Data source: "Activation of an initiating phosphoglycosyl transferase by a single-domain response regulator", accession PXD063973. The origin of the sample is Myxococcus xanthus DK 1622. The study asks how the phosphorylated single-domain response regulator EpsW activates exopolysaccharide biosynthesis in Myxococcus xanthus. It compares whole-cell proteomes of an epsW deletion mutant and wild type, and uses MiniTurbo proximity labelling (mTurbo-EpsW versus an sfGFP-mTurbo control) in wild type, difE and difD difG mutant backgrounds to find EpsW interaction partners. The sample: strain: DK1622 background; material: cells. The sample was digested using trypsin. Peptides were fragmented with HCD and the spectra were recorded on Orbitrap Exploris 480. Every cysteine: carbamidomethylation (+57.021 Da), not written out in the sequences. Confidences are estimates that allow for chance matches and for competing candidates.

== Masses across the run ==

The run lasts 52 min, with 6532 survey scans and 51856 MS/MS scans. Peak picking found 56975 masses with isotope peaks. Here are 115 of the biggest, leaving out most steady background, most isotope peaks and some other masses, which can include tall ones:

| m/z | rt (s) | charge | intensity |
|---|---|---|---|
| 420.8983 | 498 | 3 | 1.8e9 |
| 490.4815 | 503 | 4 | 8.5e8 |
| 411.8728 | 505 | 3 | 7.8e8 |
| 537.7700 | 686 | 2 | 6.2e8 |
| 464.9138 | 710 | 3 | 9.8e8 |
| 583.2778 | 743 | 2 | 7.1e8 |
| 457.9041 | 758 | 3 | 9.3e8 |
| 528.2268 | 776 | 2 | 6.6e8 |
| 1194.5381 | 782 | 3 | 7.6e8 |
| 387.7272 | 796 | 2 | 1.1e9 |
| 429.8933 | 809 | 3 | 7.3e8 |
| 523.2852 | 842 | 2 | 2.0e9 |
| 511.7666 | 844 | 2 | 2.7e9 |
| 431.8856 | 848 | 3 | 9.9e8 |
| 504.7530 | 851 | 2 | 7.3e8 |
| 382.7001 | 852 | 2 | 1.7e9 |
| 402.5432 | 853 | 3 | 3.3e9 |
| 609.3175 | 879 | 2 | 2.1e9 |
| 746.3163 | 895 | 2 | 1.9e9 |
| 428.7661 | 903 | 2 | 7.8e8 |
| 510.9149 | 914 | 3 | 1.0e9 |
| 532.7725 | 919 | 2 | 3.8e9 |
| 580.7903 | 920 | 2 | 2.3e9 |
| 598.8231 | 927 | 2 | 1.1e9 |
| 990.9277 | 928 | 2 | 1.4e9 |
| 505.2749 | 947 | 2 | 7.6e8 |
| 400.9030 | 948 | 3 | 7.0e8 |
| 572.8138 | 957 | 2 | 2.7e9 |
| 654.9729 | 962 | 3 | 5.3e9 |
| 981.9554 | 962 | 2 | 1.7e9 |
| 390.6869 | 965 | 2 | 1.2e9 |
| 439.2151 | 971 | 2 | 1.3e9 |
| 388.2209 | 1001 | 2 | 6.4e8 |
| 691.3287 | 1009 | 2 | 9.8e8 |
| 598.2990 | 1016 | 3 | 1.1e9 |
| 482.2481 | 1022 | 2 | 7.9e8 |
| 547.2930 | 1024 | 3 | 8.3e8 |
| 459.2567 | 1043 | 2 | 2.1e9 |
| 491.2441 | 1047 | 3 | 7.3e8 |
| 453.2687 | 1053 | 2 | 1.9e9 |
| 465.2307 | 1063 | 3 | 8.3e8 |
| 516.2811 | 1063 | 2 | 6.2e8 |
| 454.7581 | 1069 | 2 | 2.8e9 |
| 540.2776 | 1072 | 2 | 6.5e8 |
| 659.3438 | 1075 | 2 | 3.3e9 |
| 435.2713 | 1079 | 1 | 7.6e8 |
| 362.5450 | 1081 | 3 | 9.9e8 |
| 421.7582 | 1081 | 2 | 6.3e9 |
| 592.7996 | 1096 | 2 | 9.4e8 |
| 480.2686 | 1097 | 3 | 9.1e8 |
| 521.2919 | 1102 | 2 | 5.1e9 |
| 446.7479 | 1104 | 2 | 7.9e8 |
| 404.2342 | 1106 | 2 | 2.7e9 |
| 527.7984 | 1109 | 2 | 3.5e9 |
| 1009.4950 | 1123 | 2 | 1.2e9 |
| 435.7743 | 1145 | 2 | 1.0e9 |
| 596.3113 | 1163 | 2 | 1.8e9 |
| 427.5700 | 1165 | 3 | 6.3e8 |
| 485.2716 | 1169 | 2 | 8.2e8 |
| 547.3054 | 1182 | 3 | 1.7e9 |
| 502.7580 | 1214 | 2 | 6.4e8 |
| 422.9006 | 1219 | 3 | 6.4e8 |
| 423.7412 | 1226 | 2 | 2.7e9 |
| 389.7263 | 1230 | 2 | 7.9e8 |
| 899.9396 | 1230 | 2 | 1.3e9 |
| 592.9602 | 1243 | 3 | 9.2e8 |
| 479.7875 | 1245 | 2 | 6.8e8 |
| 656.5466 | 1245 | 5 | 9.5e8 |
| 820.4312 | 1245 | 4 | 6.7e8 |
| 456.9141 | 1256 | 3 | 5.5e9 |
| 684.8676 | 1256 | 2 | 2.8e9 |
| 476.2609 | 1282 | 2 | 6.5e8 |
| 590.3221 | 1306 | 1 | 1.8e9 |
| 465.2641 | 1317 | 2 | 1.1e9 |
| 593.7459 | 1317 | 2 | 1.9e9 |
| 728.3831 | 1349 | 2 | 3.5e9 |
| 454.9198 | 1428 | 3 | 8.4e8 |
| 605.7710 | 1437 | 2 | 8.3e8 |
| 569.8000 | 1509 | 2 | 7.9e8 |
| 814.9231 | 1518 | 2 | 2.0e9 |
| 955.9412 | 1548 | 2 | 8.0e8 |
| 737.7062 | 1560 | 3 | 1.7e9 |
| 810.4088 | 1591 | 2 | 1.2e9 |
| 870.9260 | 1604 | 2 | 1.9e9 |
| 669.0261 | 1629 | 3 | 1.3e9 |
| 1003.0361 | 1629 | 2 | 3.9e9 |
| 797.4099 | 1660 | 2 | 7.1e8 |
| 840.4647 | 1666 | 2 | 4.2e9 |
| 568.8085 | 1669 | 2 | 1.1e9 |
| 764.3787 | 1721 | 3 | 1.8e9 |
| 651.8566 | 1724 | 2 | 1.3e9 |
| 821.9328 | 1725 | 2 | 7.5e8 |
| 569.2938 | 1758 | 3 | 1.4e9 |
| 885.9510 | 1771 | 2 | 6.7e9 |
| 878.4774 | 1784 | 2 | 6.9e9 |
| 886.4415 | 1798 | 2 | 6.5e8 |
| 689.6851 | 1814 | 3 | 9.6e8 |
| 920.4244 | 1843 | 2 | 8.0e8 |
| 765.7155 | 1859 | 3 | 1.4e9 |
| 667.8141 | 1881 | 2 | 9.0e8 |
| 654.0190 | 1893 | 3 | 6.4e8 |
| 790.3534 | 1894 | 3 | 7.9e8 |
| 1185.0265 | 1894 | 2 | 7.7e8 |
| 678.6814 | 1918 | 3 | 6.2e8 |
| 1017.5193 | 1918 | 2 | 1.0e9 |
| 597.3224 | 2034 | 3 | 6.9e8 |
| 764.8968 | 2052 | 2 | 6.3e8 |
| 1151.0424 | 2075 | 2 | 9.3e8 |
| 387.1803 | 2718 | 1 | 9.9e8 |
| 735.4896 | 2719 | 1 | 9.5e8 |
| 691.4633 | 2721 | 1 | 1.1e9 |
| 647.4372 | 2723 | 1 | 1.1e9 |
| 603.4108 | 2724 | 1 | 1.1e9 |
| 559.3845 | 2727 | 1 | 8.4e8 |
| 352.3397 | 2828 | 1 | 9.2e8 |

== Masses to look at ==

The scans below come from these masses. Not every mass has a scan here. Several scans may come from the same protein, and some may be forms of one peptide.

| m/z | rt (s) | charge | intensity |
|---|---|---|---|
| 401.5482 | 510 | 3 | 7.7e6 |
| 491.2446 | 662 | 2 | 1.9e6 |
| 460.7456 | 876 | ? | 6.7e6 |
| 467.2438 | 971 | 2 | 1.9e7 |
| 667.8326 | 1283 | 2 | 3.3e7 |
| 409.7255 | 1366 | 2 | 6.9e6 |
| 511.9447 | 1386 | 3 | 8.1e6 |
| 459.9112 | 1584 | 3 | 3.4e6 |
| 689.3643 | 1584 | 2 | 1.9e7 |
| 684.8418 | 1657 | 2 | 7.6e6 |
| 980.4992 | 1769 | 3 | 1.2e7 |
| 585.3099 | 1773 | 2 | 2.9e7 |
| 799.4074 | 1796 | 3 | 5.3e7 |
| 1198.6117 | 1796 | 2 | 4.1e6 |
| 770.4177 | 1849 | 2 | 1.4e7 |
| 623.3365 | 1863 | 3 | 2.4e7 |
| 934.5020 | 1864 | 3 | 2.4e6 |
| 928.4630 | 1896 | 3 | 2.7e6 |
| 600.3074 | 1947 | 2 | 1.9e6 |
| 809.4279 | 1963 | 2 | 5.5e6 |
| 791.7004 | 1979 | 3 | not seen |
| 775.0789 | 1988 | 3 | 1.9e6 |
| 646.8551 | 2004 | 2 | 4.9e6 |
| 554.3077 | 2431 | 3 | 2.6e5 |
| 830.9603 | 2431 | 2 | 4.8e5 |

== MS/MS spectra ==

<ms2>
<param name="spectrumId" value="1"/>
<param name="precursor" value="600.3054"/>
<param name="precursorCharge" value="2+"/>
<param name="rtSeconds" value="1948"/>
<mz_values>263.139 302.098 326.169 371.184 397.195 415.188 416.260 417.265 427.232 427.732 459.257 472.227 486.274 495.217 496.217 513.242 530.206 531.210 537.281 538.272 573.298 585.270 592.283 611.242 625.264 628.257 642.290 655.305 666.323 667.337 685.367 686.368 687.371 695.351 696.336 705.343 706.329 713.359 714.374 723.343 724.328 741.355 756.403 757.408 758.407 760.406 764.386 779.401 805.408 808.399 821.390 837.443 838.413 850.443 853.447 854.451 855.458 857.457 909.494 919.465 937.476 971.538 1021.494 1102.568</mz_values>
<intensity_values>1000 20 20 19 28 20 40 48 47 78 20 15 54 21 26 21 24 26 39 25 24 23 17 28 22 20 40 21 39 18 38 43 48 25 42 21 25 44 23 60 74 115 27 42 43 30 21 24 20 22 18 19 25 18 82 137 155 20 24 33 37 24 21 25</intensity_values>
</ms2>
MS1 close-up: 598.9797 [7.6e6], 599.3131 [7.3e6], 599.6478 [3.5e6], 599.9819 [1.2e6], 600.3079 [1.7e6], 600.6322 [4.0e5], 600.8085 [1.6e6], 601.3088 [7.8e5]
Plausible peptides:
  LDAGGGNGVPVPF (confidence 0.70)
Source protein: Serine-threonine protein kinase (MXAN_1088, Q1DDC5), if the peptide is right
Labelled peaks: 263.139 (y2), 459.257 (y4), 585.270 (b7), 625.264 (b8-NH3), 642.290 (b8), 713.359 (a9), 723.343 (b9-H2O), 724.328 (b9-NH3), 741.355 (b9), 821.390 (b10-NH3), 838.413 (b10), 919.465 (b11-H2O), 937.476 (b11)

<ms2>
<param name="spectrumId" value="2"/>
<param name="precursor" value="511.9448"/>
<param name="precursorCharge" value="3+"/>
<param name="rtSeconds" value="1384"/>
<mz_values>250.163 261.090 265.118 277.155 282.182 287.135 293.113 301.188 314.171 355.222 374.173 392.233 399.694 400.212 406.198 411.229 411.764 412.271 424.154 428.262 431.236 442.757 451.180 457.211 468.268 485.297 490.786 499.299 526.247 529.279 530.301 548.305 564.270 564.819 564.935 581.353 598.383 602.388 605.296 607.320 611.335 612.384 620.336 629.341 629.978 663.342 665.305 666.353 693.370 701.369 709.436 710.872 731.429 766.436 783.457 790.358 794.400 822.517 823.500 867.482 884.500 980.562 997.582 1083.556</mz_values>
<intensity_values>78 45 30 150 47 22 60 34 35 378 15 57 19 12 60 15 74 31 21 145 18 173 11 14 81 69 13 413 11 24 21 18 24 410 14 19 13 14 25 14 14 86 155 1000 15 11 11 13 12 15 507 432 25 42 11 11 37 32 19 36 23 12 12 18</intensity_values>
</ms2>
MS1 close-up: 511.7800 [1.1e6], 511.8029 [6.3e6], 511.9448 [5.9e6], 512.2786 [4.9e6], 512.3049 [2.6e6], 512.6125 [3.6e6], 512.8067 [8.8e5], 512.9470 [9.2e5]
Plausible peptides:
  LYEMLTGQIPGRR (confidence 0.99)
Source protein: Serine-threonine protein kinase (MXAN_1088, Q1DDC5)
Labelled peaks: 261.090 (int EM), 265.118 (int YE-CO), 277.155 (b2), 287.135 (int TGQ), 293.113 (int YE), 374.173 (int EML), 392.233 (y7^2), 406.198 (b3), 424.154 (int YEM), 442.757 (y8^2), 468.268 (y4-NH3), 485.297 (y4), 490.786 (y9-NH3^2), 499.299 (y9^2), 564.819 (y10^2), 581.353 (y5-NH3), 598.383 (y5), 620.336 (y11-H2O^2), 629.341 (y11^2), 710.872 (y12^2), 766.436 (y7-NH3), 783.457 (y7), 867.482 (y8-NH3), 884.500 (y8), 980.562 (y9-NH3), 997.582 (y9)

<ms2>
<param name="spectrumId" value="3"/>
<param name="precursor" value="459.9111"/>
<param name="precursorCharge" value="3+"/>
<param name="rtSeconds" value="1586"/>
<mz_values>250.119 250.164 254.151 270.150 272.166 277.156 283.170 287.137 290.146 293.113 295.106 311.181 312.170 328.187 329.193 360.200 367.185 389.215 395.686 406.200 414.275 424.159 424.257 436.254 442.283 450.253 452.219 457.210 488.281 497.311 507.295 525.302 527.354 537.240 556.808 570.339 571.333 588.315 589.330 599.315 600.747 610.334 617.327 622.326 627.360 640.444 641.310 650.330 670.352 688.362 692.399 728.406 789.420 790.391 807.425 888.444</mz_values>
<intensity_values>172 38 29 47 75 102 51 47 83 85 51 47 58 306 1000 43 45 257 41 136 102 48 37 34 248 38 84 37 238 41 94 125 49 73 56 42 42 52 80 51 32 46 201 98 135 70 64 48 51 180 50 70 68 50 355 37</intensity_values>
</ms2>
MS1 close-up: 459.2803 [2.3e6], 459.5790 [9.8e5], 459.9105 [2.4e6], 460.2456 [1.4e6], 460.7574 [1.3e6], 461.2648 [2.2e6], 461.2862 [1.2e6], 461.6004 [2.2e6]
Against scan 2, this peptide measures about 156.10 Da lighter. Shared peaks include scan 2's b2 and b3. Moved by the same mass: that scan's y4 to 329.193 (y3 here), y5 to 442.283 (y4 here), y7 to 627.360 (y6 here), y8 to 728.406 (y7 here).
Plausible peptides:
  LYEMLTGQIPGR (confidence 0.99)
Source protein: Serine-threonine protein kinase (MXAN_1088, Q1DDC5)
Labelled peaks: 277.156 (b2), 287.137 (int TGQ), 312.170 (y3-NH3), 329.193 (y3), 406.200 (b3), 424.159 (int YEM), 442.283 (y4), 537.240 (b4), 570.339 (y5), 610.334 (y6-NH3), 622.326 (a5), 627.360 (y6), 650.330 (b5), 728.406 (y7), 790.391 (b7-H2O)

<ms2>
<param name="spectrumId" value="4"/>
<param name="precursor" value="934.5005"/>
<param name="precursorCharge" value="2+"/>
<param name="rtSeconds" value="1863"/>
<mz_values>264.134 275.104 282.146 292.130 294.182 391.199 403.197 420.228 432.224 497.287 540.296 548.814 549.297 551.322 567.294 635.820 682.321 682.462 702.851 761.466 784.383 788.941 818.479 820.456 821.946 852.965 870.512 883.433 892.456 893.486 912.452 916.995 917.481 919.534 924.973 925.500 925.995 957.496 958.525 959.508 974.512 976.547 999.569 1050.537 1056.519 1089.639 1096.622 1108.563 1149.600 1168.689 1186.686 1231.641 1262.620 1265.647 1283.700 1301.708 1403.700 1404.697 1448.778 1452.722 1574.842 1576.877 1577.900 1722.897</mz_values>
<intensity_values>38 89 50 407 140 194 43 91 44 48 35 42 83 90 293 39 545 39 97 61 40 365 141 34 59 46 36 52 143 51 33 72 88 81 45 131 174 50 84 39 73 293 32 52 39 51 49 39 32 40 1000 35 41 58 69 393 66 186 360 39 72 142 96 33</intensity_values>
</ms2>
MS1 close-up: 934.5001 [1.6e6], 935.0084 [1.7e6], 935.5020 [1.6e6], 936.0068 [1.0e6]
Plausible peptides:
  YQKFDPIGTGPLGTVFK (confidence 0.99)
Source protein: Serine-threonine protein kinase (MXAN_1088, Q1DDC5)
Labelled peaks: 264.134 (a2), 275.104 (b2-NH3), 292.130 (b2), 294.182 (y2), 391.199 (int KFD), 403.197 (b3-NH3), 420.228 (b3), 551.322 (y5), 567.294 (b4), 682.321 (b5), 761.466 (y7), 788.941 (y15^2), 818.479 (y8), 852.965 (y16^2), 892.456 (b7), 919.534 (y9), 925.500 (prec-H2O^2), 925.995 (prec-NH3^2), 958.525 (y10-H2O), 976.547 (y10), 1050.537 (b9), 1089.639 (y11), 1168.689 (y12-H2O), 1186.686 (y12), 1283.700 (y13-H2O), 1301.708 (y13), 1448.778 (y14), 1574.842 (b15), 1576.877 (y15)

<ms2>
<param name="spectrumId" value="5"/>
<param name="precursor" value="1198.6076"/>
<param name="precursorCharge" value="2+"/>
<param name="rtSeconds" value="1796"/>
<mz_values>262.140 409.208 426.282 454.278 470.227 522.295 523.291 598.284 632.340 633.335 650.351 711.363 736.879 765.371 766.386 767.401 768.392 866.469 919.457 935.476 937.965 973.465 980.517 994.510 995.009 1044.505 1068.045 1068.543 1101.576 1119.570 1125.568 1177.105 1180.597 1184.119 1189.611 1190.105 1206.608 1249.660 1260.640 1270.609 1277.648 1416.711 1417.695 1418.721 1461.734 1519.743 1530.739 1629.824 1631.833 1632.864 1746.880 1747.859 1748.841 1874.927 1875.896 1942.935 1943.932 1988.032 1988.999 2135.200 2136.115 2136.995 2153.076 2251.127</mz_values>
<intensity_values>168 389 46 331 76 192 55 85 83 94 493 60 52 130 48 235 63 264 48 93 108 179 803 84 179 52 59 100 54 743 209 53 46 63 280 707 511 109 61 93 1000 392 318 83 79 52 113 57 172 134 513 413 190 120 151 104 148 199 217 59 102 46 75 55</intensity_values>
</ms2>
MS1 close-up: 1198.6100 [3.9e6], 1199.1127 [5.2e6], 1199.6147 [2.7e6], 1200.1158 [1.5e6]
Plausible peptides:
  RSPLPSEVNPEAPSGLDQLFDK (confidence 0.99)
Source protein: Serine-threonine protein kinase (MXAN_1088, Q1DDC5)
Labelled peaks: 262.140 (y2), 409.208 (y3), 426.282 (a4), 454.278 (b4), 470.227 (int PSGLD), 522.295 (y4), 598.284 (int PSGLDQ), 632.340 (y5-H2O), 633.335 (y5-NH3), 650.351 (y5), 765.371 (y6), 767.401 (b7), 866.469 (b8), 935.476 (y8), 937.965 (b18^2), 980.517 (b9), 994.510 (b19^2), 995.009 (b19^2 M+1), 1068.045 (b20^2), 1068.543 (y20-NH3^2), 1101.576 (y10-H2O), 1119.570 (y10), 1125.568 (b21^2), 1189.611 (prec-H2O^2), 1190.105 (prec-NH3^2), 1206.608 (b11), 1249.660 (a12), 1260.640 (b12-NH3), 1277.648 (b12), 1416.711 (y13), 1461.734 (b14), 1530.739 (y14), 1629.824 (y15), 1631.833 (b16), 1746.880 (b17), 1874.927 (b18), 1942.935 (y18), 1943.932 (y18 M+1), 1988.032 (b19), 2153.076 (y20)

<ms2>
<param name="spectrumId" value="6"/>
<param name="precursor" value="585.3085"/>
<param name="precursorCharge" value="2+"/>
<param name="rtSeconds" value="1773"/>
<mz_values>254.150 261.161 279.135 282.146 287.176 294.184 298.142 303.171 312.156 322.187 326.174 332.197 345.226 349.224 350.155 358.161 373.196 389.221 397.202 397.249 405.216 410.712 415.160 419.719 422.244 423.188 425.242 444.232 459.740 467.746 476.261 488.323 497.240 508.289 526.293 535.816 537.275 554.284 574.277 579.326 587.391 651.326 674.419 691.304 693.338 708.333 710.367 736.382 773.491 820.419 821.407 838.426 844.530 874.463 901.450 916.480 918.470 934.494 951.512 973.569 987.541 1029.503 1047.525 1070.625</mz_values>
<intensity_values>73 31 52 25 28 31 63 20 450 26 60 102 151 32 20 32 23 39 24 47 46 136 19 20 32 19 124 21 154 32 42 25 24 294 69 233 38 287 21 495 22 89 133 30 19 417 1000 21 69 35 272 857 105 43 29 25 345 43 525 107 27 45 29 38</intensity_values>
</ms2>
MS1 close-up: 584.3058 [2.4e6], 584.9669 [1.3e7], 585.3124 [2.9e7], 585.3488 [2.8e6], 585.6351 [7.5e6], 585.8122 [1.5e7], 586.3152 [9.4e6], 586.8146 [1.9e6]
Plausible peptides:
  AFLQMAYGLR (confidence 0.99)
Source protein: Serine-threonine protein kinase (MXAN_1088, Q1DDC5)
Labelled peaks: 261.161 (int FL), 332.197 (b3), 345.226 (y3), 389.221 (int FLQ), 405.216 (int AYGL), 419.719 (y7^2), 444.232 (int LQMA), 467.746 (y8-NH3^2), 476.261 (y8^2), 508.289 (y4), 574.277 (b5-NH3), 579.326 (y5), 693.338 (y6-NH3), 710.367 (y6), 821.407 (y7-NH3), 838.426 (y7), 951.512 (y8)
Likely also present: VPEAVSVLLSR, charge 2, m/z 585.35; its peaks: 326.174 (b3), 488.323 (y4), 587.391 (y5), 674.419 (y6), 773.491 (y7), 844.530 (y8), 973.569 (y9), 1070.625 (y10)

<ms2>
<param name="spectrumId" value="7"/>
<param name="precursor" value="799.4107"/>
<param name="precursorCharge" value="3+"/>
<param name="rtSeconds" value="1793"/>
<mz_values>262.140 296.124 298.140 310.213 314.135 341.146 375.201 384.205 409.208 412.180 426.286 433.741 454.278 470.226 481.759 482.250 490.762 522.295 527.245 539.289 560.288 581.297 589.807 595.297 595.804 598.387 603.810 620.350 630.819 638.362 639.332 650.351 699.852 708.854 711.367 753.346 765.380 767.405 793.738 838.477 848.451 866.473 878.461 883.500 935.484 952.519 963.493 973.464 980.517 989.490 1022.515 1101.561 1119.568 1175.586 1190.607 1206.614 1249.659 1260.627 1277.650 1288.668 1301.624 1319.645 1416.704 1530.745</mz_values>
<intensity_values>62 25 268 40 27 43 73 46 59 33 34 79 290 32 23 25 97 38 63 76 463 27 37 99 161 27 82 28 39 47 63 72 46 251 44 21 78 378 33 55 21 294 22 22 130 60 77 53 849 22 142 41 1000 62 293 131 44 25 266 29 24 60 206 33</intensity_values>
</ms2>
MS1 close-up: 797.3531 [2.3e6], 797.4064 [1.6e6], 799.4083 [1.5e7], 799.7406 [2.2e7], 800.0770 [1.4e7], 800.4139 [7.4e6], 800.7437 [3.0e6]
Same neutral mass as scan 5, at another charge and at about the same time. Shared peaks include that scan's y3, y4, y5, y6, y8, y10, y13 and y14.
Plausible peptides:
  RSPLPSEVNPEAPSGLDQLFDK (confidence 0.99)
Source protein: Serine-threonine protein kinase (MXAN_1088, Q1DDC5)
Labelled peaks: 262.140 (y2), 296.124 (int PSE-H2O), 298.140 (int PEA), 314.135 (int PSE), 341.146 (int NPE), 375.201 (b7-H2O^2), 384.205 (b7^2), 409.208 (y3), 412.180 (int NPEA), 426.286 (a4), 433.741 (b8^2), 454.278 (b4), 470.226 (int PSGLD), 481.759 (b9-H2O^2), 482.250 (b9-NH3^2), 490.762 (b9^2), 522.295 (y4), 527.245 (int PSEVN), 539.289 (b10^2), 560.288 (y10^2), 595.297 (b11-NH3^2), 595.804 (y11^2), 603.810 (b11^2), 620.350 (b6-H2O), 630.819 (b12-NH3^2), 638.362 (b6), 639.332 (b12^2), 650.351 (y5), 699.852 (y13-H2O^2), 708.854 (y13^2), 765.380 (y6), 767.405 (b7), 793.738 (prec-NH3^3), 838.477 (a8), 866.473 (b8), 878.461 (y7), 935.484 (y8), 952.519 (a9), 963.493 (b9-NH3), 980.517 (b9), 1022.515 (y9), 1101.561 (y10-H2O), 1119.568 (y10), 1190.607 (y11), 1206.614 (b11), 1249.659 (a12), 1260.627 (b12-NH3), 1277.650 (b12), 1319.645 (y12), 1416.704 (y13), 1530.745 (y14)

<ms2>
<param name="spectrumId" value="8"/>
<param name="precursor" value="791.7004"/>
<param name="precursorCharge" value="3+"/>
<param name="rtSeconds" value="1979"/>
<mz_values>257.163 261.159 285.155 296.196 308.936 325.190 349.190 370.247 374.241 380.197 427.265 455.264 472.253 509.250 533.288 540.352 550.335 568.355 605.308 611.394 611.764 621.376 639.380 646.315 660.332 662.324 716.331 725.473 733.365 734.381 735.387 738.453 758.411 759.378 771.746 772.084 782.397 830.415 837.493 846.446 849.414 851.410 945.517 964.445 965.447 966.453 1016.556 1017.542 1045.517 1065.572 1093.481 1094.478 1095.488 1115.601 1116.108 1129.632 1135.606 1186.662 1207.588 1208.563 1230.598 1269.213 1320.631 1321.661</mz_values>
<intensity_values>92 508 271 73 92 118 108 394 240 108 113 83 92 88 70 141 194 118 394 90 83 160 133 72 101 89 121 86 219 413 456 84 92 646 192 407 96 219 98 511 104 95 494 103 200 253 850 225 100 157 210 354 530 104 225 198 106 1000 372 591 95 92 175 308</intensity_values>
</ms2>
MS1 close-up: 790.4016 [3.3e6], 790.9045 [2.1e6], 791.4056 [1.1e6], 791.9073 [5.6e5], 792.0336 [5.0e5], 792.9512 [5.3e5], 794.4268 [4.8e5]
Plausible peptides:
  GMPQVFVGTGGMAYM(ox)APELMNR (confidence 0.30)
  GMPQVFVGTGGM(ox)AYMAPELMNR (confidence 0.20)
  GM(ox)PQVFVGTGGMAYMAPELMNR (confidence 0.10)
Too few site-determining ions to place the modification firmly.
Source protein: Serine-threonine protein kinase (MXAN_1088, Q1DDC5), if the peptide is right
Labelled peaks, taking the likeliest candidate: 380.197 (y6^2), 533.288 (y4), 662.324 (y5), 759.378 (b7), 830.415 (y7)

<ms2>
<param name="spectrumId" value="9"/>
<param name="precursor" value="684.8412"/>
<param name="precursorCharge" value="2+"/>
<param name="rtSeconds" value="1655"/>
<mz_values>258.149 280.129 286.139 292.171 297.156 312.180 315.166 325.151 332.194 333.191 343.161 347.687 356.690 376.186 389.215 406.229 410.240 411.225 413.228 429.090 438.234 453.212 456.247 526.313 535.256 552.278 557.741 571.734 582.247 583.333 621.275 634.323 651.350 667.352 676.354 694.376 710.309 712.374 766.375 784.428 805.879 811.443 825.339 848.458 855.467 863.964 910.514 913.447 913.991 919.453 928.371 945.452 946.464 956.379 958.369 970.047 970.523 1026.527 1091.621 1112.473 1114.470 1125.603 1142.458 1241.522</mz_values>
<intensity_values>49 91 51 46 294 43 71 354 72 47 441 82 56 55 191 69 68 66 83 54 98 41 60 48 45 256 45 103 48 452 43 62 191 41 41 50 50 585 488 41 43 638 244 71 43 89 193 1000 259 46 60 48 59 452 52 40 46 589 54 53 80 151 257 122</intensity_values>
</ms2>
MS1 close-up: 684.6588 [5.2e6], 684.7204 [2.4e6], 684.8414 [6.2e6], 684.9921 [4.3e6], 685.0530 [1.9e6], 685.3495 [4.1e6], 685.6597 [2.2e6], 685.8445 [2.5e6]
Plausible peptides:
  ENVLFDVYGNAK (confidence 0.99)
Source protein: Serine-threonine protein kinase (MXAN_1088, Q1DDC5)
Labelled peaks: 315.166 (a3), 325.151 (b3-H2O), 332.194 (y3), 343.161 (b3), 376.186 (int LFD), 389.215 (y4), 438.234 (b4-H2O), 456.247 (b4), 535.256 (y5-NH3), 552.278 (y5), 634.323 (y6-NH3), 651.350 (y6), 766.375 (y7), 913.447 (y8), 1026.527 (y9), 1125.603 (y10)

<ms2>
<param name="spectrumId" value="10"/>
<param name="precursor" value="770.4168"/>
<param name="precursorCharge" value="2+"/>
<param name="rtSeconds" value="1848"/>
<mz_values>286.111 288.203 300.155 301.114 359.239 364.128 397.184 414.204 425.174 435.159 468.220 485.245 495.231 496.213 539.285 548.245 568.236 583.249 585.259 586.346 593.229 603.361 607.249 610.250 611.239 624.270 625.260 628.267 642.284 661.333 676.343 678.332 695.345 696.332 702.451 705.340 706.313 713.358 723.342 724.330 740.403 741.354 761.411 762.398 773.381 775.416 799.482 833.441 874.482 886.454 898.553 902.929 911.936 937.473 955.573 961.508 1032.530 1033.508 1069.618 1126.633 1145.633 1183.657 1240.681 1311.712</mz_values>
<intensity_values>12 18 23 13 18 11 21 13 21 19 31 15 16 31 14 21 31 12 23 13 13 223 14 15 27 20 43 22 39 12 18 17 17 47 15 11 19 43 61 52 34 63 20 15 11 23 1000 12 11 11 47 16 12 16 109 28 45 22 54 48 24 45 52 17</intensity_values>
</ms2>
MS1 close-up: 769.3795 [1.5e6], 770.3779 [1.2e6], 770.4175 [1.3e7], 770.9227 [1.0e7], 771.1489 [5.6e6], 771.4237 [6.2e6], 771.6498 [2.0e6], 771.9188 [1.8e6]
Plausible peptides:
  LDAGGGNGVPVPFALR (confidence 0.99)
Source protein: Serine-threonine protein kinase (MXAN_1088, Q1DDC5)
Labelled peaks: 288.203 (y2), 300.155 (b3), 301.114 (int DAGG), 359.239 (y3), 568.236 (b7-NH3), 585.259 (b7), 603.361 (y5), 624.270 (b8-H2O), 625.260 (b8-NH3), 642.284 (b8), 713.358 (a9), 723.342 (b9-H2O), 724.330 (b9-NH3), 741.354 (b9), 761.411 (prec-H2O^2), 799.482 (y7), 898.553 (y8), 937.473 (b11), 955.573 (y9), 1069.618 (y10), 1126.633 (y11), 1183.657 (y12), 1240.681 (y13), 1311.712 (y14)
Likely also present: QHDALLGAEDPKLSEM(ox)ALLASVVHTYQK, charge 4, m/z 770.90; its peaks: 539.285 (y4), 676.343 (y5), 874.482 (y7), 961.508 (y8), 1145.633 (y10)

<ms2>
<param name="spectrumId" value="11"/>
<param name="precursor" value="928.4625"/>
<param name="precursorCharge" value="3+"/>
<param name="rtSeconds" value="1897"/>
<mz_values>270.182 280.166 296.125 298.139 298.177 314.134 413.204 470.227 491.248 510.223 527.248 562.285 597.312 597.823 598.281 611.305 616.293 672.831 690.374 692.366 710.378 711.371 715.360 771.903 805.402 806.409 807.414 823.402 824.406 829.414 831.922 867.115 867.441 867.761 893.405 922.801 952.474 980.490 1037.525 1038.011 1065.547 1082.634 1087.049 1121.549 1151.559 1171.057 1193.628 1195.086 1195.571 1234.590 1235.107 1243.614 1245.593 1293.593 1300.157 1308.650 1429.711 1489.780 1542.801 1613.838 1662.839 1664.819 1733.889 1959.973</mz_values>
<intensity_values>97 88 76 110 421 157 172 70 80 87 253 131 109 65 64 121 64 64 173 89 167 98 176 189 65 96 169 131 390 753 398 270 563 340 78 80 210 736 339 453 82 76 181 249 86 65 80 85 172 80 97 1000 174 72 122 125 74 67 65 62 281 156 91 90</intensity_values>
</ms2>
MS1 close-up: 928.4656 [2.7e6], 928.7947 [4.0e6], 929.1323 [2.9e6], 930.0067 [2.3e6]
Plausible peptides:
  SPLPSEVNPEAPSGLDQLFDKATQDK (confidence 0.99)
Source protein: Serine-threonine protein kinase (MXAN_1088, Q1DDC5)
Labelled peaks: 270.182 (a3), 280.166 (b3-H2O), 296.125 (int PSE-H2O), 298.139 (int PEA), 298.177 (b3), 314.134 (int PSE), 413.204 (int PSEV), 470.227 (int PSGLD), 491.248 (y4), 527.248 (int PSEVN), 562.285 (y5), 597.312 (y10^2), 598.281 (int PSGLDQ), 611.305 (b6), 690.374 (y6), 692.366 (b7-H2O), 710.378 (b7), 711.371 (y12^2), 805.402 (y7), 806.409 (b8-H2O), 823.402 (y15-NH3^2), 824.406 (b8), 829.414 (y23^3), 831.922 (y15^2), 867.441 (y16^2), 922.801 (prec-NH3^3), 952.474 (y8), 980.490 (y18^2), 1037.525 (y19^2), 1065.547 (y9), 1087.049 (y20^2), 1121.549 (b11), 1151.559 (y21^2), 1193.628 (y10), 1195.086 (y22^2), 1234.590 (y23-H2O^2), 1235.107 (y23-NH3^2), 1243.614 (y23^2), 1300.157 (y24^2), 1308.650 (y11), 1662.839 (y15), 1733.889 (y16), 1959.973 (y18)

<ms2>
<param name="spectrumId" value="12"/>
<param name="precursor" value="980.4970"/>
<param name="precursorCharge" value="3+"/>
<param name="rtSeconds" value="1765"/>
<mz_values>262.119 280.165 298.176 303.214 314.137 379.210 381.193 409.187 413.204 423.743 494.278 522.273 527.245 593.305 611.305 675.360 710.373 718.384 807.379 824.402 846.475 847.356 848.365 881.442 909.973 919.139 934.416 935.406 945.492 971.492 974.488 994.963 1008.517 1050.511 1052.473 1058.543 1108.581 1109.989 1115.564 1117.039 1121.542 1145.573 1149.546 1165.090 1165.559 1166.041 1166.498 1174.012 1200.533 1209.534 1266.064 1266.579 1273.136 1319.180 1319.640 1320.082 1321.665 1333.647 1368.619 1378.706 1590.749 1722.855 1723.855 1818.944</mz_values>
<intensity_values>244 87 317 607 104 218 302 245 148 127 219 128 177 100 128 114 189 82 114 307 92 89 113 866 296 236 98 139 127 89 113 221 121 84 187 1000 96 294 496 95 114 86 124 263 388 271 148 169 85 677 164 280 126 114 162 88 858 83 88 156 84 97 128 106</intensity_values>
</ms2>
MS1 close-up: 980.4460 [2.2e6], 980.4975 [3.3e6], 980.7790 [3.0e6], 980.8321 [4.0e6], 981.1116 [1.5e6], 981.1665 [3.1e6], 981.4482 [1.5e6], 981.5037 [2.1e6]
Relative to scan 11, the neutral mass is about 156.10 Da heavier. Shared peaks include that scan's b3, b6, b7, b8 and b11. Shifted by that mass, divided by the ion's charge: that scan's y5 to 718.384 (y6 here), y6 to 846.475 (y7 here), y8 to 1108.581 (y9 here), y10^2 to 675.360 (y11^2 here), y15 to 1818.944 (y16 here).
Plausible peptides:
  SPLPSEVNPEAPSGLDQLFDKATQDKR (confidence 0.90)
Source protein: Serine-threonine protein kinase (MXAN_1088, Q1DDC5)
Labelled peaks: 280.165 (b3-H2O), 298.176 (b3), 303.214 (y2), 314.137 (int PSE), 413.204 (int PSEV), 423.743 (y7^2), 527.245 (int PSEVN), 611.305 (b6), 675.360 (y11^2), 710.373 (b7), 718.384 (y6), 807.379 (b8-NH3), 824.402 (b8), 846.475 (y7), 881.442 (y24^3), 909.973 (y16^2), 919.139 (y25^3), 945.492 (y17^2), 974.488 (prec-H2O^3), 1050.511 (b10), 1058.543 (y19^2), 1108.581 (y9), 1115.564 (y20^2), 1121.542 (b11), 1165.090 (y21^2), 1273.136 (y23^2), 1321.665 (y24^2), 1590.749 (b16), 1818.944 (y16)
Likely also present: GFGFIAQDDGGADVFCHHTAIQTDGFR, charge 3, m/z 980.44; its peaks: 262.119 (b3), 379.210 (y3), 409.187 (b4), 522.273 (b5), 593.305 (b6), 1008.517 (y9), 1145.573 (y10)

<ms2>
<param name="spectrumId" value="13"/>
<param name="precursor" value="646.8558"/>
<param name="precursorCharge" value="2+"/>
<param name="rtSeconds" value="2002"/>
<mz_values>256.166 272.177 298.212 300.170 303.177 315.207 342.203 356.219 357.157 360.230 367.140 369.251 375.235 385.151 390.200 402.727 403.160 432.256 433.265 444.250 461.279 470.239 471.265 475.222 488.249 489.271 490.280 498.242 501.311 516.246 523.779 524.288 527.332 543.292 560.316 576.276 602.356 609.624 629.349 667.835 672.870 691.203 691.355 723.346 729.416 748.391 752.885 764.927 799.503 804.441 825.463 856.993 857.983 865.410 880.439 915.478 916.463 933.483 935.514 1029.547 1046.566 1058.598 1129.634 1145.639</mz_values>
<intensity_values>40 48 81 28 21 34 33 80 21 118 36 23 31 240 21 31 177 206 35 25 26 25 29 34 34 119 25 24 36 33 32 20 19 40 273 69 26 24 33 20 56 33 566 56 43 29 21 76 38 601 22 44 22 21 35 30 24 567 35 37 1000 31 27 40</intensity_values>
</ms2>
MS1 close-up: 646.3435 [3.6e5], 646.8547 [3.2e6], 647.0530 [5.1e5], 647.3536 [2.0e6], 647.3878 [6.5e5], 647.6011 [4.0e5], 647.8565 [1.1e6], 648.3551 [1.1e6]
Plausible peptides:
  FVLELMQGSLR (confidence 0.99)
Source protein: Serine-threonine protein kinase (MXAN_1088, Q1DDC5)
Labelled peaks: 342.203 (int VLE), 356.219 (int LEL), 360.230 (b3), 375.235 (y3), 402.727 (y7^2), 432.256 (y4), 461.279 (a4), 471.265 (b4-H2O), 489.271 (b4), 543.292 (y5-NH3), 560.316 (y5), 602.356 (b5), 691.355 (y6), 804.441 (y7), 915.478 (y8-H2O), 916.463 (y8-NH3), 933.483 (y8), 1029.547 (y9-NH3), 1046.566 (y9), 1145.639 (y10)

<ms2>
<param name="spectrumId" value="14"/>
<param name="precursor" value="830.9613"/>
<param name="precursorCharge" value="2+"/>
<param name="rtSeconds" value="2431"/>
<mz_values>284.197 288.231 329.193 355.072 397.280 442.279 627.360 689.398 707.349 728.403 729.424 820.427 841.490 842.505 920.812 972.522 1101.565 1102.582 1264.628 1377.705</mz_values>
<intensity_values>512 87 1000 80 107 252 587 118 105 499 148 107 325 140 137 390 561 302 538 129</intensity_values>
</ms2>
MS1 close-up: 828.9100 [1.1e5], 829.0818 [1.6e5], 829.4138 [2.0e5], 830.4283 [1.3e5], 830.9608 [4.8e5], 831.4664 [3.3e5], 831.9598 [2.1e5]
Compared with scan 3, this peptide measures about 283.20 Da heavier. Shared peaks include scan 3's y3, y4, y6 and y7. Moved by the same mass: scan 3's b3 to 689.398 (b6 here), b4 to 820.427 (b7 here).
Plausible peptides:
  GILLYEMLTGQIPGR (confidence 0.99)
Source protein: Serine-threonine protein kinase (MXAN_1088, Q1DDC5)
Labelled peaks: 284.197 (b3), 329.193 (y3), 397.280 (b4), 442.279 (y4), 627.360 (y6), 689.398 (b6), 728.403 (y7), 820.427 (b7), 841.490 (y8), 972.522 (y9), 1101.565 (y10), 1264.628 (y11), 1377.705 (y12)

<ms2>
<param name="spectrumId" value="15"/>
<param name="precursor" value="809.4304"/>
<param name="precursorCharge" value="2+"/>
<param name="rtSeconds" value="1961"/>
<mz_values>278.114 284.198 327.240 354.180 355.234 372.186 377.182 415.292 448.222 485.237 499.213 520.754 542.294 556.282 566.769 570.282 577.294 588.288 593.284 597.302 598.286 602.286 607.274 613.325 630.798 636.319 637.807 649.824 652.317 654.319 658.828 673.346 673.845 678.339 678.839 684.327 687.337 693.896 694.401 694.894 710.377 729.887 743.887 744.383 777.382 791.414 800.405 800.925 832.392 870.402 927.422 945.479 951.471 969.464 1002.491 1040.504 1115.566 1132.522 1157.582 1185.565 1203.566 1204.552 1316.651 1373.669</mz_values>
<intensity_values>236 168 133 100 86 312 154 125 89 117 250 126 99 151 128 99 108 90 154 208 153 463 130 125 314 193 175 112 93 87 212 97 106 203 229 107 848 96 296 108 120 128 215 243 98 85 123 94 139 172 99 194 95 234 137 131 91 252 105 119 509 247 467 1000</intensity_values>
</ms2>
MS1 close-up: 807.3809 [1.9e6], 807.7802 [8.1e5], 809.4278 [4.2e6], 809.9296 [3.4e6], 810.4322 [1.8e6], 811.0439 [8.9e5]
Plausible peptides:
  GGKEPGASADVYALGIL (confidence 0.99)
Source protein: Serine-threonine protein kinase (MXAN_1088, Q1DDC5)
Labelled peaks: 284.198 (y3-H2O), 354.180 (b4-H2O), 355.234 (int ALGI), 372.186 (b4), 415.292 (y4), 485.237 (b11^2), 499.213 (int PGASAD), 566.769 (b12^2), 593.284 (b13-H2O^2), 597.302 (b7), 602.286 (b13^2), 649.824 (b14-H2O^2), 658.828 (b14^2), 678.339 (b15-H2O^2), 678.839 (b15-H2O^2 M+1), 684.327 (b8), 687.337 (b15^2), 743.887 (b16^2), 744.383 (b16^2 M+1), 800.925 (prec-NH3^2), 870.402 (b10), 969.464 (b11), 1132.522 (b12), 1185.565 (b13-H2O), 1203.566 (b13), 1316.651 (b14), 1373.669 (b15)

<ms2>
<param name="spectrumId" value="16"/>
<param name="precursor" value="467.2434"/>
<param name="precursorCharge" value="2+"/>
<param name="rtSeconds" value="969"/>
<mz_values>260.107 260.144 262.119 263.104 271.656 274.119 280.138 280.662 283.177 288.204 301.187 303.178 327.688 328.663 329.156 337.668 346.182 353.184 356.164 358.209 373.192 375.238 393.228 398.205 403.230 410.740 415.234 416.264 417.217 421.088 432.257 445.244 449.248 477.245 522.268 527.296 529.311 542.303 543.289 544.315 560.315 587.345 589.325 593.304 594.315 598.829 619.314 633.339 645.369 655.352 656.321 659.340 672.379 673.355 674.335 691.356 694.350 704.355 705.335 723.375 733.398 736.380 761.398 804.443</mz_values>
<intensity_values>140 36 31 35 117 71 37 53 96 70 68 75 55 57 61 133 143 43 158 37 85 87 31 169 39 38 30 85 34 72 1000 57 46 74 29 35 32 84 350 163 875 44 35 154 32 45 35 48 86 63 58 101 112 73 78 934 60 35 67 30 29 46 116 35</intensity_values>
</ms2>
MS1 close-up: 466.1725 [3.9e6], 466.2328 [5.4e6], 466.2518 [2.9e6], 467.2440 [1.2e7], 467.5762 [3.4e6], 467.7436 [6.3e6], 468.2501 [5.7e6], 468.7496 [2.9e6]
Compared with scan 13, this peptide measures about 359.22 Da lighter. Shared peaks include scan 13's y3, y4, y5, y6 and y7.
Plausible peptides:
  ELMQGSLR (confidence 0.99)
Source protein: Serine-threonine protein kinase (MXAN_1088, Q1DDC5)
Labelled peaks: 260.107 (int MQ), 271.656 (y5-H2O^2), 280.662 (y5^2), 288.204 (y2), 337.668 (y6-NH3^2), 346.182 (y6^2), 356.164 (b3-H2O), 358.209 (y3-NH3), 373.192 (int LMQ), 375.238 (y3), 415.234 (y4-NH3), 432.257 (y4), 542.303 (y5-H2O), 543.289 (y5-NH3), 560.315 (y5), 673.355 (y6-H2O), 674.335 (y6-NH3), 691.356 (y6), 804.443 (y7)

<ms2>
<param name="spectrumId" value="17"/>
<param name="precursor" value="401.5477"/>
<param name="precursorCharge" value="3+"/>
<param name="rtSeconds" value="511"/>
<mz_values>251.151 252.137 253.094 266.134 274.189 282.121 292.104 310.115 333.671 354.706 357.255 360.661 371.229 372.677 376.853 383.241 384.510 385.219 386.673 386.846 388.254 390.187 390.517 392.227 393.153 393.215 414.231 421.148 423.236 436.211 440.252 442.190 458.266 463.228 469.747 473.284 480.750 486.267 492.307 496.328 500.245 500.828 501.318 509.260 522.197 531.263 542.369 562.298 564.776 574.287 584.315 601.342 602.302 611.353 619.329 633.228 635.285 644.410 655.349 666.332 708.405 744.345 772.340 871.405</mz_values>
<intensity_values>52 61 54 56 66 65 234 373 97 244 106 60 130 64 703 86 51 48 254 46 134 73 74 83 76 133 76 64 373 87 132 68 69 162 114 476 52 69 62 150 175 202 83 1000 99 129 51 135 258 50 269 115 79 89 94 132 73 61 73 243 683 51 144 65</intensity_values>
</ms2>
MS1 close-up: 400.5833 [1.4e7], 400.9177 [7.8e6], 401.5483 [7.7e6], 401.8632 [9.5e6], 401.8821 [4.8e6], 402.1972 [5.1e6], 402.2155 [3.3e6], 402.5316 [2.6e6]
Plausible peptides:
  KELCAQAQVR (confidence 0.90)
Source protein: Serine-threonine protein kinase (MXAN_1088, Q1DDC5)
Labelled peaks: 266.134 (b4^2), 274.189 (y2), 371.229 (b3), 385.219 (y3-NH3), 473.284 (y4), 531.263 (b4), 584.315 (y5-NH3), 601.342 (y5), 602.302 (b5), 655.349 (y6-NH3)
Likely also present: GEGDHPDIHVK, charge 3, m/z 401.86; its peaks: 383.241 (y3), 496.328 (y4), 611.353 (y5), 708.405 (y6)

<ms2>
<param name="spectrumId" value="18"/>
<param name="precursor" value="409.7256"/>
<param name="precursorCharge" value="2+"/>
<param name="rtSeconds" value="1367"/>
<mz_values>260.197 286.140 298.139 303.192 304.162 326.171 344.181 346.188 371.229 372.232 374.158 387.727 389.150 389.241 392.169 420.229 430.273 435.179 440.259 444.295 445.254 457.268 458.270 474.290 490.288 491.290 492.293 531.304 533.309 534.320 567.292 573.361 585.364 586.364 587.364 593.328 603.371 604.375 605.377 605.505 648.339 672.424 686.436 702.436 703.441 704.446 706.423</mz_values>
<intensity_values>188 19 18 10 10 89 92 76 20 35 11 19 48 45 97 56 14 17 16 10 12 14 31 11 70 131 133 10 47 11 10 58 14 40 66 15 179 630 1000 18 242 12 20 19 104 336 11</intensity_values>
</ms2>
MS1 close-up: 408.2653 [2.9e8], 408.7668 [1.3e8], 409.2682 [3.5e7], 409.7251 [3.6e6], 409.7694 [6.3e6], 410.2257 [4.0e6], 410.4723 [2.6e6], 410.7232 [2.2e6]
Plausible peptides:
  GLDICLK (confidence 0.55)
Source protein: Serine-threonine protein kinase (MXAN_1088, Q1DDC5), if the peptide is right
Labelled peaks: 260.197 (y2), 286.140 (b3), 420.229 (y3), 533.309 (y4), 648.339 (y5)

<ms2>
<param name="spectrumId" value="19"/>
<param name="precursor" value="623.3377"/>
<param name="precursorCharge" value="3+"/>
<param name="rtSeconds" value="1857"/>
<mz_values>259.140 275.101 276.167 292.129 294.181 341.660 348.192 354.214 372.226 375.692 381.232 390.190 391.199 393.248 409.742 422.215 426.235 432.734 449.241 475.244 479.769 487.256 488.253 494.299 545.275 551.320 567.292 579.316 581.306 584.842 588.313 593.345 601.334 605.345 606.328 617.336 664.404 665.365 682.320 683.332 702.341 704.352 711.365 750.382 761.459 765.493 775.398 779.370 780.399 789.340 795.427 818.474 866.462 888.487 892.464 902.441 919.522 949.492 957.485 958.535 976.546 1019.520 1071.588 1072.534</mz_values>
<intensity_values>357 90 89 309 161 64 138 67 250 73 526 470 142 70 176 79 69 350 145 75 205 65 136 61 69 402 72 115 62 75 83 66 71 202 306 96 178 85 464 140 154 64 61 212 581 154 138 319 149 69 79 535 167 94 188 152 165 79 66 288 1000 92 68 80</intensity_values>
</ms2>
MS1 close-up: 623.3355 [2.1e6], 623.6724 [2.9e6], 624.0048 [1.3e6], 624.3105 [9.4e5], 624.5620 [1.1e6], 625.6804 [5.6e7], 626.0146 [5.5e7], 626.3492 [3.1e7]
Same neutral mass as scan 4, at another charge and at about the same time. Shared peaks include scan 4's b5, b7, y2, y5, y7, y8, y9 and y10.
Plausible peptides:
  YQKFDPIGTGPLGTVFK (confidence 0.99)
Source protein: Serine-threonine protein kinase (MXAN_1088, Q1DDC5)
Labelled peaks: 275.101 (b2-NH3), 276.167 (y5^2), 292.129 (b2), 294.181 (y2), 341.660 (b5^2), 348.192 (int TVF), 372.226 (y7-H2O^2), 381.232 (y7^2), 390.190 (b6^2), 391.199 (int KFD), 393.248 (y3), 409.742 (y8^2), 426.235 (int PIGTG), 475.244 (b8^2), 479.769 (y10-H2O^2), 488.253 (int KFDP), 494.299 (y4), 545.275 (b10-H2O^2), 551.320 (y5), 567.292 (b4), 584.842 (y12-H2O^2), 617.336 (prec-H2O^3), 664.404 (y6), 682.320 (b5), 761.459 (y7), 779.370 (b6), 818.474 (y8), 892.464 (b7), 919.522 (y9), 949.492 (b8), 958.535 (y10-H2O), 976.546 (y10)

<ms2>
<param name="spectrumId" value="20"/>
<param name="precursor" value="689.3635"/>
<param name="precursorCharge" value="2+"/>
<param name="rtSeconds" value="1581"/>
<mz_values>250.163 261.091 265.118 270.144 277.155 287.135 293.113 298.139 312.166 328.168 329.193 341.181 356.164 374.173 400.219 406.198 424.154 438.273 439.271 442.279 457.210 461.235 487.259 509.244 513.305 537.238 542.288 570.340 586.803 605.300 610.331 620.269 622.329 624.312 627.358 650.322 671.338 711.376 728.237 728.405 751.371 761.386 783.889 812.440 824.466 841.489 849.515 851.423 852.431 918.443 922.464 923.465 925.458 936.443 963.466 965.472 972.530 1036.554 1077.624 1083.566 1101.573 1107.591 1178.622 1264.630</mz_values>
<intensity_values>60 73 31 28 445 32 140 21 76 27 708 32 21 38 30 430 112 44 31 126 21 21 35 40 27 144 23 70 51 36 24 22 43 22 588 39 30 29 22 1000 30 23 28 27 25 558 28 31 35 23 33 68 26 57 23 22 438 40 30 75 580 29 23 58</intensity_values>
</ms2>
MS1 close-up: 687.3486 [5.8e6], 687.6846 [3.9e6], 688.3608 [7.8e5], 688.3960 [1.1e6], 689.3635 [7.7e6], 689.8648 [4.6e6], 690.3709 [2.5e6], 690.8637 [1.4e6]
The same neutral mass as scan 3, at another charge and at about the same time. Recurring here: that scan's b3, b4, b5, y3, y4, y5, y6 and y7.
Plausible peptides:
  LYEMLTGQIPGR (confidence 0.99)
Source protein: Serine-threonine protein kinase (MXAN_1088, Q1DDC5)
Labelled peaks: 261.091 (int EM), 265.118 (int YE-CO), 277.155 (b2), 287.135 (int TGQ), 293.113 (int YE), 312.166 (y3-NH3), 329.193 (y3), 356.164 (int EML-H2O), 374.173 (int EML), 400.219 (int LTGQ), 406.198 (b3), 424.154 (int YEM), 442.279 (y4), 509.244 (a4), 537.238 (b4), 542.288 (y10-H2O^2), 570.340 (y5), 610.331 (y6-NH3), 622.329 (a5), 624.312 (y11-NH3^2), 627.358 (y6), 650.322 (b5), 711.376 (y7-NH3), 728.405 (y7), 751.371 (b6), 824.466 (y8-NH3), 841.489 (y8), 918.443 (b8-H2O), 936.443 (b8), 972.530 (y9), 1083.566 (y10-H2O), 1101.573 (y10), 1264.630 (y11)

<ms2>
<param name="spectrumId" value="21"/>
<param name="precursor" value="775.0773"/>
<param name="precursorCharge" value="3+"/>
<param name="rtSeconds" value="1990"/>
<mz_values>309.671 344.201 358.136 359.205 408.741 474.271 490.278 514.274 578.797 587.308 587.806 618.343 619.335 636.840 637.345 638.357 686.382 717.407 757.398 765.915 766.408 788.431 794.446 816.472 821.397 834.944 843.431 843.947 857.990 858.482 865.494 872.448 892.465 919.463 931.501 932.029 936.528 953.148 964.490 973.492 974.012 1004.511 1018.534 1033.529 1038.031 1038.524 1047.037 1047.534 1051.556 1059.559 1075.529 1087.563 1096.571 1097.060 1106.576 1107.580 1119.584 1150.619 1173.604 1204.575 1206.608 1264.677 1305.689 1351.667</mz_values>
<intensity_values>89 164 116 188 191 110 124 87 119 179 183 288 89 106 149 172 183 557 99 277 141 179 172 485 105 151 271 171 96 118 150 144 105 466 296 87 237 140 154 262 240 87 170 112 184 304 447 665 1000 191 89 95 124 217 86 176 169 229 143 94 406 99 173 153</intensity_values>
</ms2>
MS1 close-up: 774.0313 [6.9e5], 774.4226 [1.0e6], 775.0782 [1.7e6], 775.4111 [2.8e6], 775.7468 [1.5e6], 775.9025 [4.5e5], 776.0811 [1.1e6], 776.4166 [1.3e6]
Plausible peptides:
  HPGVVQVVDQNVDAARPYFVL (confidence 0.99)
Source protein: Serine-threonine protein kinase (MXAN_1088, Q1DDC5)
Labelled peaks: 309.671 (b6^2), 358.136 (int DQN), 359.205 (b7^2), 408.741 (b8^2), 490.278 (b5), 578.797 (b11-NH3^2), 587.308 (b11^2), 587.806 (b11^2 M+1), 618.343 (b6), 636.840 (b12^2), 637.345 (b12^2 M+1), 638.357 (y5), 717.407 (b7), 794.446 (y6), 816.472 (b8), 843.431 (b16^2), 865.494 (y7), 931.501 (b9), 936.528 (y8), 964.490 (b18-H2O^2), 973.492 (b18^2), 1038.031 (b19-H2O^2), 1038.524 (b19-NH3^2), 1047.037 (b19^2), 1047.534 (b19^2 M+1), 1051.556 (y9), 1059.559 (b10), 1087.563 (b20-H2O^2), 1096.571 (b20^2), 1150.619 (y10), 1173.604 (b11), 1264.677 (y11)

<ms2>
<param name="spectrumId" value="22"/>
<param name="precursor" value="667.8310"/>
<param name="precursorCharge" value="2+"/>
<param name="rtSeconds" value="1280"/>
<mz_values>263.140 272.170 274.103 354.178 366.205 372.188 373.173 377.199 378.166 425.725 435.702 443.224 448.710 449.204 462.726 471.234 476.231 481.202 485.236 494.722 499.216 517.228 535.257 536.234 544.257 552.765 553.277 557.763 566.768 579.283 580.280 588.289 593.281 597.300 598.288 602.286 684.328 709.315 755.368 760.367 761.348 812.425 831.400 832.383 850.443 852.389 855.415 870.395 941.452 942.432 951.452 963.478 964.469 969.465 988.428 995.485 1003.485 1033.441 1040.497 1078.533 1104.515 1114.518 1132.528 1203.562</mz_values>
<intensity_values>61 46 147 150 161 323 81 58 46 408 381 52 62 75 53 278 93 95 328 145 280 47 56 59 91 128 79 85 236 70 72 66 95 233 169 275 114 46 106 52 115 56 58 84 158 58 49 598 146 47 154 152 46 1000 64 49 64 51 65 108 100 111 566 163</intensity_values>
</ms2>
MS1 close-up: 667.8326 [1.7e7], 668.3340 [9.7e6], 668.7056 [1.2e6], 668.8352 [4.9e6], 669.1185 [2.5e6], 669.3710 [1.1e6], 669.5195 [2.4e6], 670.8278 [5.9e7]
Against scan 15, the neutral mass is about 283.20 Da lighter. Recurring here: that scan's b8, b10, b11, b11^2, b12, b12^2, b13 and b13^2.
Plausible peptides:
  GGKEPGASADVYAL (confidence 0.99)
Source protein: Serine-threonine protein kinase (MXAN_1088, Q1DDC5)
Labelled peaks: 263.140 (int VY), 274.103 (int SAD), 354.178 (b4-H2O), 366.205 (y3), 372.188 (b4), 373.173 (int SADV), 378.166 (int DVY), 435.702 (b10^2), 449.204 (int ADVY), 476.231 (b11-H2O^2), 485.236 (b11^2), 499.216 (int PGASAD), 557.763 (b12-H2O^2), 566.768 (b12^2), 579.283 (b7-H2O), 593.281 (b13-H2O^2), 597.300 (b7), 602.286 (b13^2), 684.328 (b8), 755.368 (b9), 852.389 (b10-H2O), 870.395 (b10), 951.452 (b11-H2O), 963.478 (y10), 969.465 (b11), 1114.518 (b12-H2O), 1132.528 (b12), 1203.562 (b13)

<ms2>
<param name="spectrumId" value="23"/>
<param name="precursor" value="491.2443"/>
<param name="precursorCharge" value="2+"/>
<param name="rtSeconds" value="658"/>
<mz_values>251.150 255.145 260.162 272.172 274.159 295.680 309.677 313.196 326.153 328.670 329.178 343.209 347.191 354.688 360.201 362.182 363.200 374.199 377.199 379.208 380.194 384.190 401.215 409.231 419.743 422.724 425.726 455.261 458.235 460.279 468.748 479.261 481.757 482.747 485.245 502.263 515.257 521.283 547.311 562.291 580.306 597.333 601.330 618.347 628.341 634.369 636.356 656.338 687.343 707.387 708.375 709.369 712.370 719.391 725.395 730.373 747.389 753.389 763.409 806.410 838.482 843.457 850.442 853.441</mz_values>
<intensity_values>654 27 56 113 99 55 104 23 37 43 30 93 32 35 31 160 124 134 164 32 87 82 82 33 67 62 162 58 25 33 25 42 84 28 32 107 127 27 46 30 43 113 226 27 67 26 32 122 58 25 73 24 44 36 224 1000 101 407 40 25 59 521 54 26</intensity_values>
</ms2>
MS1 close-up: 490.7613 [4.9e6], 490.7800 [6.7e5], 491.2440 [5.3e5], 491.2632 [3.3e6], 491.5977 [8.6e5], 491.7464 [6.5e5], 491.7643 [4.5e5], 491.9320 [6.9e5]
Plausible peptides:
  MPPPSAEPR (confidence 0.98)
Source protein: Serine-threonine protein kinase (MXAN_1088, Q1DDC5)
Labelled peaks: 255.145 (y2-NH3), 272.172 (y2), 326.153 (b3), 328.670 (y6^2), 377.199 (y7^2), 384.190 (y3-NH3), 401.215 (y3), 425.726 (y8^2), 656.338 (y6), 753.389 (y7), 850.442 (y8)

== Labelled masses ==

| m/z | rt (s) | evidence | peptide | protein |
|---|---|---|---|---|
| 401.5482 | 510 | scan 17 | KELCAQAQVR | Serine-threonine protein kinase (Q1DDC5) |
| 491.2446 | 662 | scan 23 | MPPPSAEPR | Serine-threonine protein kinase (Q1DDC5) |
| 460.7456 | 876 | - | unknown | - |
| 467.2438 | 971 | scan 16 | ELMQGSLR | Serine-threonine protein kinase (Q1DDC5) |
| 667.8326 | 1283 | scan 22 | GGKEPGASADVYAL | Serine-threonine protein kinase (Q1DDC5) |
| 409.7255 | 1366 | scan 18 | GLDICLK (uncertain) | Serine-threonine protein kinase (Q1DDC5), if the peptide is right |
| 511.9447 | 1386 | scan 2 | LYEMLTGQIPGRR | Serine-threonine protein kinase (Q1DDC5) |
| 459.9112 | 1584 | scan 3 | LYEMLTGQIPGR | Serine-threonine protein kinase (Q1DDC5) |
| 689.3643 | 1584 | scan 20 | LYEMLTGQIPGR | Serine-threonine protein kinase (Q1DDC5) |
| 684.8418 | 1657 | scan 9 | ENVLFDVYGNAK | Serine-threonine protein kinase (Q1DDC5) |
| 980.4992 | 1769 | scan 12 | SPLPSEVNPEAPSGLDQLFDKATQDKR | Serine-threonine protein kinase (Q1DDC5) |
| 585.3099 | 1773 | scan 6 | AFLQMAYGLR | Serine-threonine protein kinase (Q1DDC5) |
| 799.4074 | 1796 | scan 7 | RSPLPSEVNPEAPSGLDQLFDK | Serine-threonine protein kinase (Q1DDC5) |
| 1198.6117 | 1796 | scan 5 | RSPLPSEVNPEAPSGLDQLFDK | Serine-threonine protein kinase (Q1DDC5) |
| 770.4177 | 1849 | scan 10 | LDAGGGNGVPVPFALR | Serine-threonine protein kinase (Q1DDC5) |
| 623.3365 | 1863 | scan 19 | YQKFDPIGTGPLGTVFK | Serine-threonine protein kinase (Q1DDC5) |
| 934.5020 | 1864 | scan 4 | YQKFDPIGTGPLGTVFK | Serine-threonine protein kinase (Q1DDC5) |
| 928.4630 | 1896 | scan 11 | SPLPSEVNPEAPSGLDQLFDKATQDK | Serine-threonine protein kinase (Q1DDC5) |
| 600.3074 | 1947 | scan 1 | LDAGGGNGVPVPF (uncertain) | Serine-threonine protein kinase (Q1DDC5), if the peptide is right |
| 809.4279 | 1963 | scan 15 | GGKEPGASADVYALGIL | Serine-threonine protein kinase (Q1DDC5) |
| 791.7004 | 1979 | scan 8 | GMPQVFVGTGGMAYM(ox)APELMNR (only a guess) | Serine-threonine protein kinase (Q1DDC5), if the peptide is right |
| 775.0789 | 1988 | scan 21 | HPGVVQVVDQNVDAARPYFVL | Serine-threonine protein kinase (Q1DDC5) |
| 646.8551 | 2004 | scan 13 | FVLELMQGSLR | Serine-threonine protein kinase (Q1DDC5) |
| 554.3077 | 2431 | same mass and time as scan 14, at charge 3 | GILLYEMLTGQIPGR | Serine-threonine protein kinase (Q1DDC5) |
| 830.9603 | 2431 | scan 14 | GILLYEMLTGQIPGR | Serine-threonine protein kinase (Q1DDC5) |

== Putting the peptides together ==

- Scans 2, 3, 4, 5, 6, 7, 9, 10, 11, 12, 13, 14, 15, 16, 17, 19, 20, 21, 22 and 23: 17 peptides of Serine-threonine protein kinase (MXAN_1088, Q1DDC5). These scans cover residues 173-181, 239-255, 291-329, 332-357, 372-383 and 422-478 of its 516 residues. Scans 1, 8 and 18 may belong here too.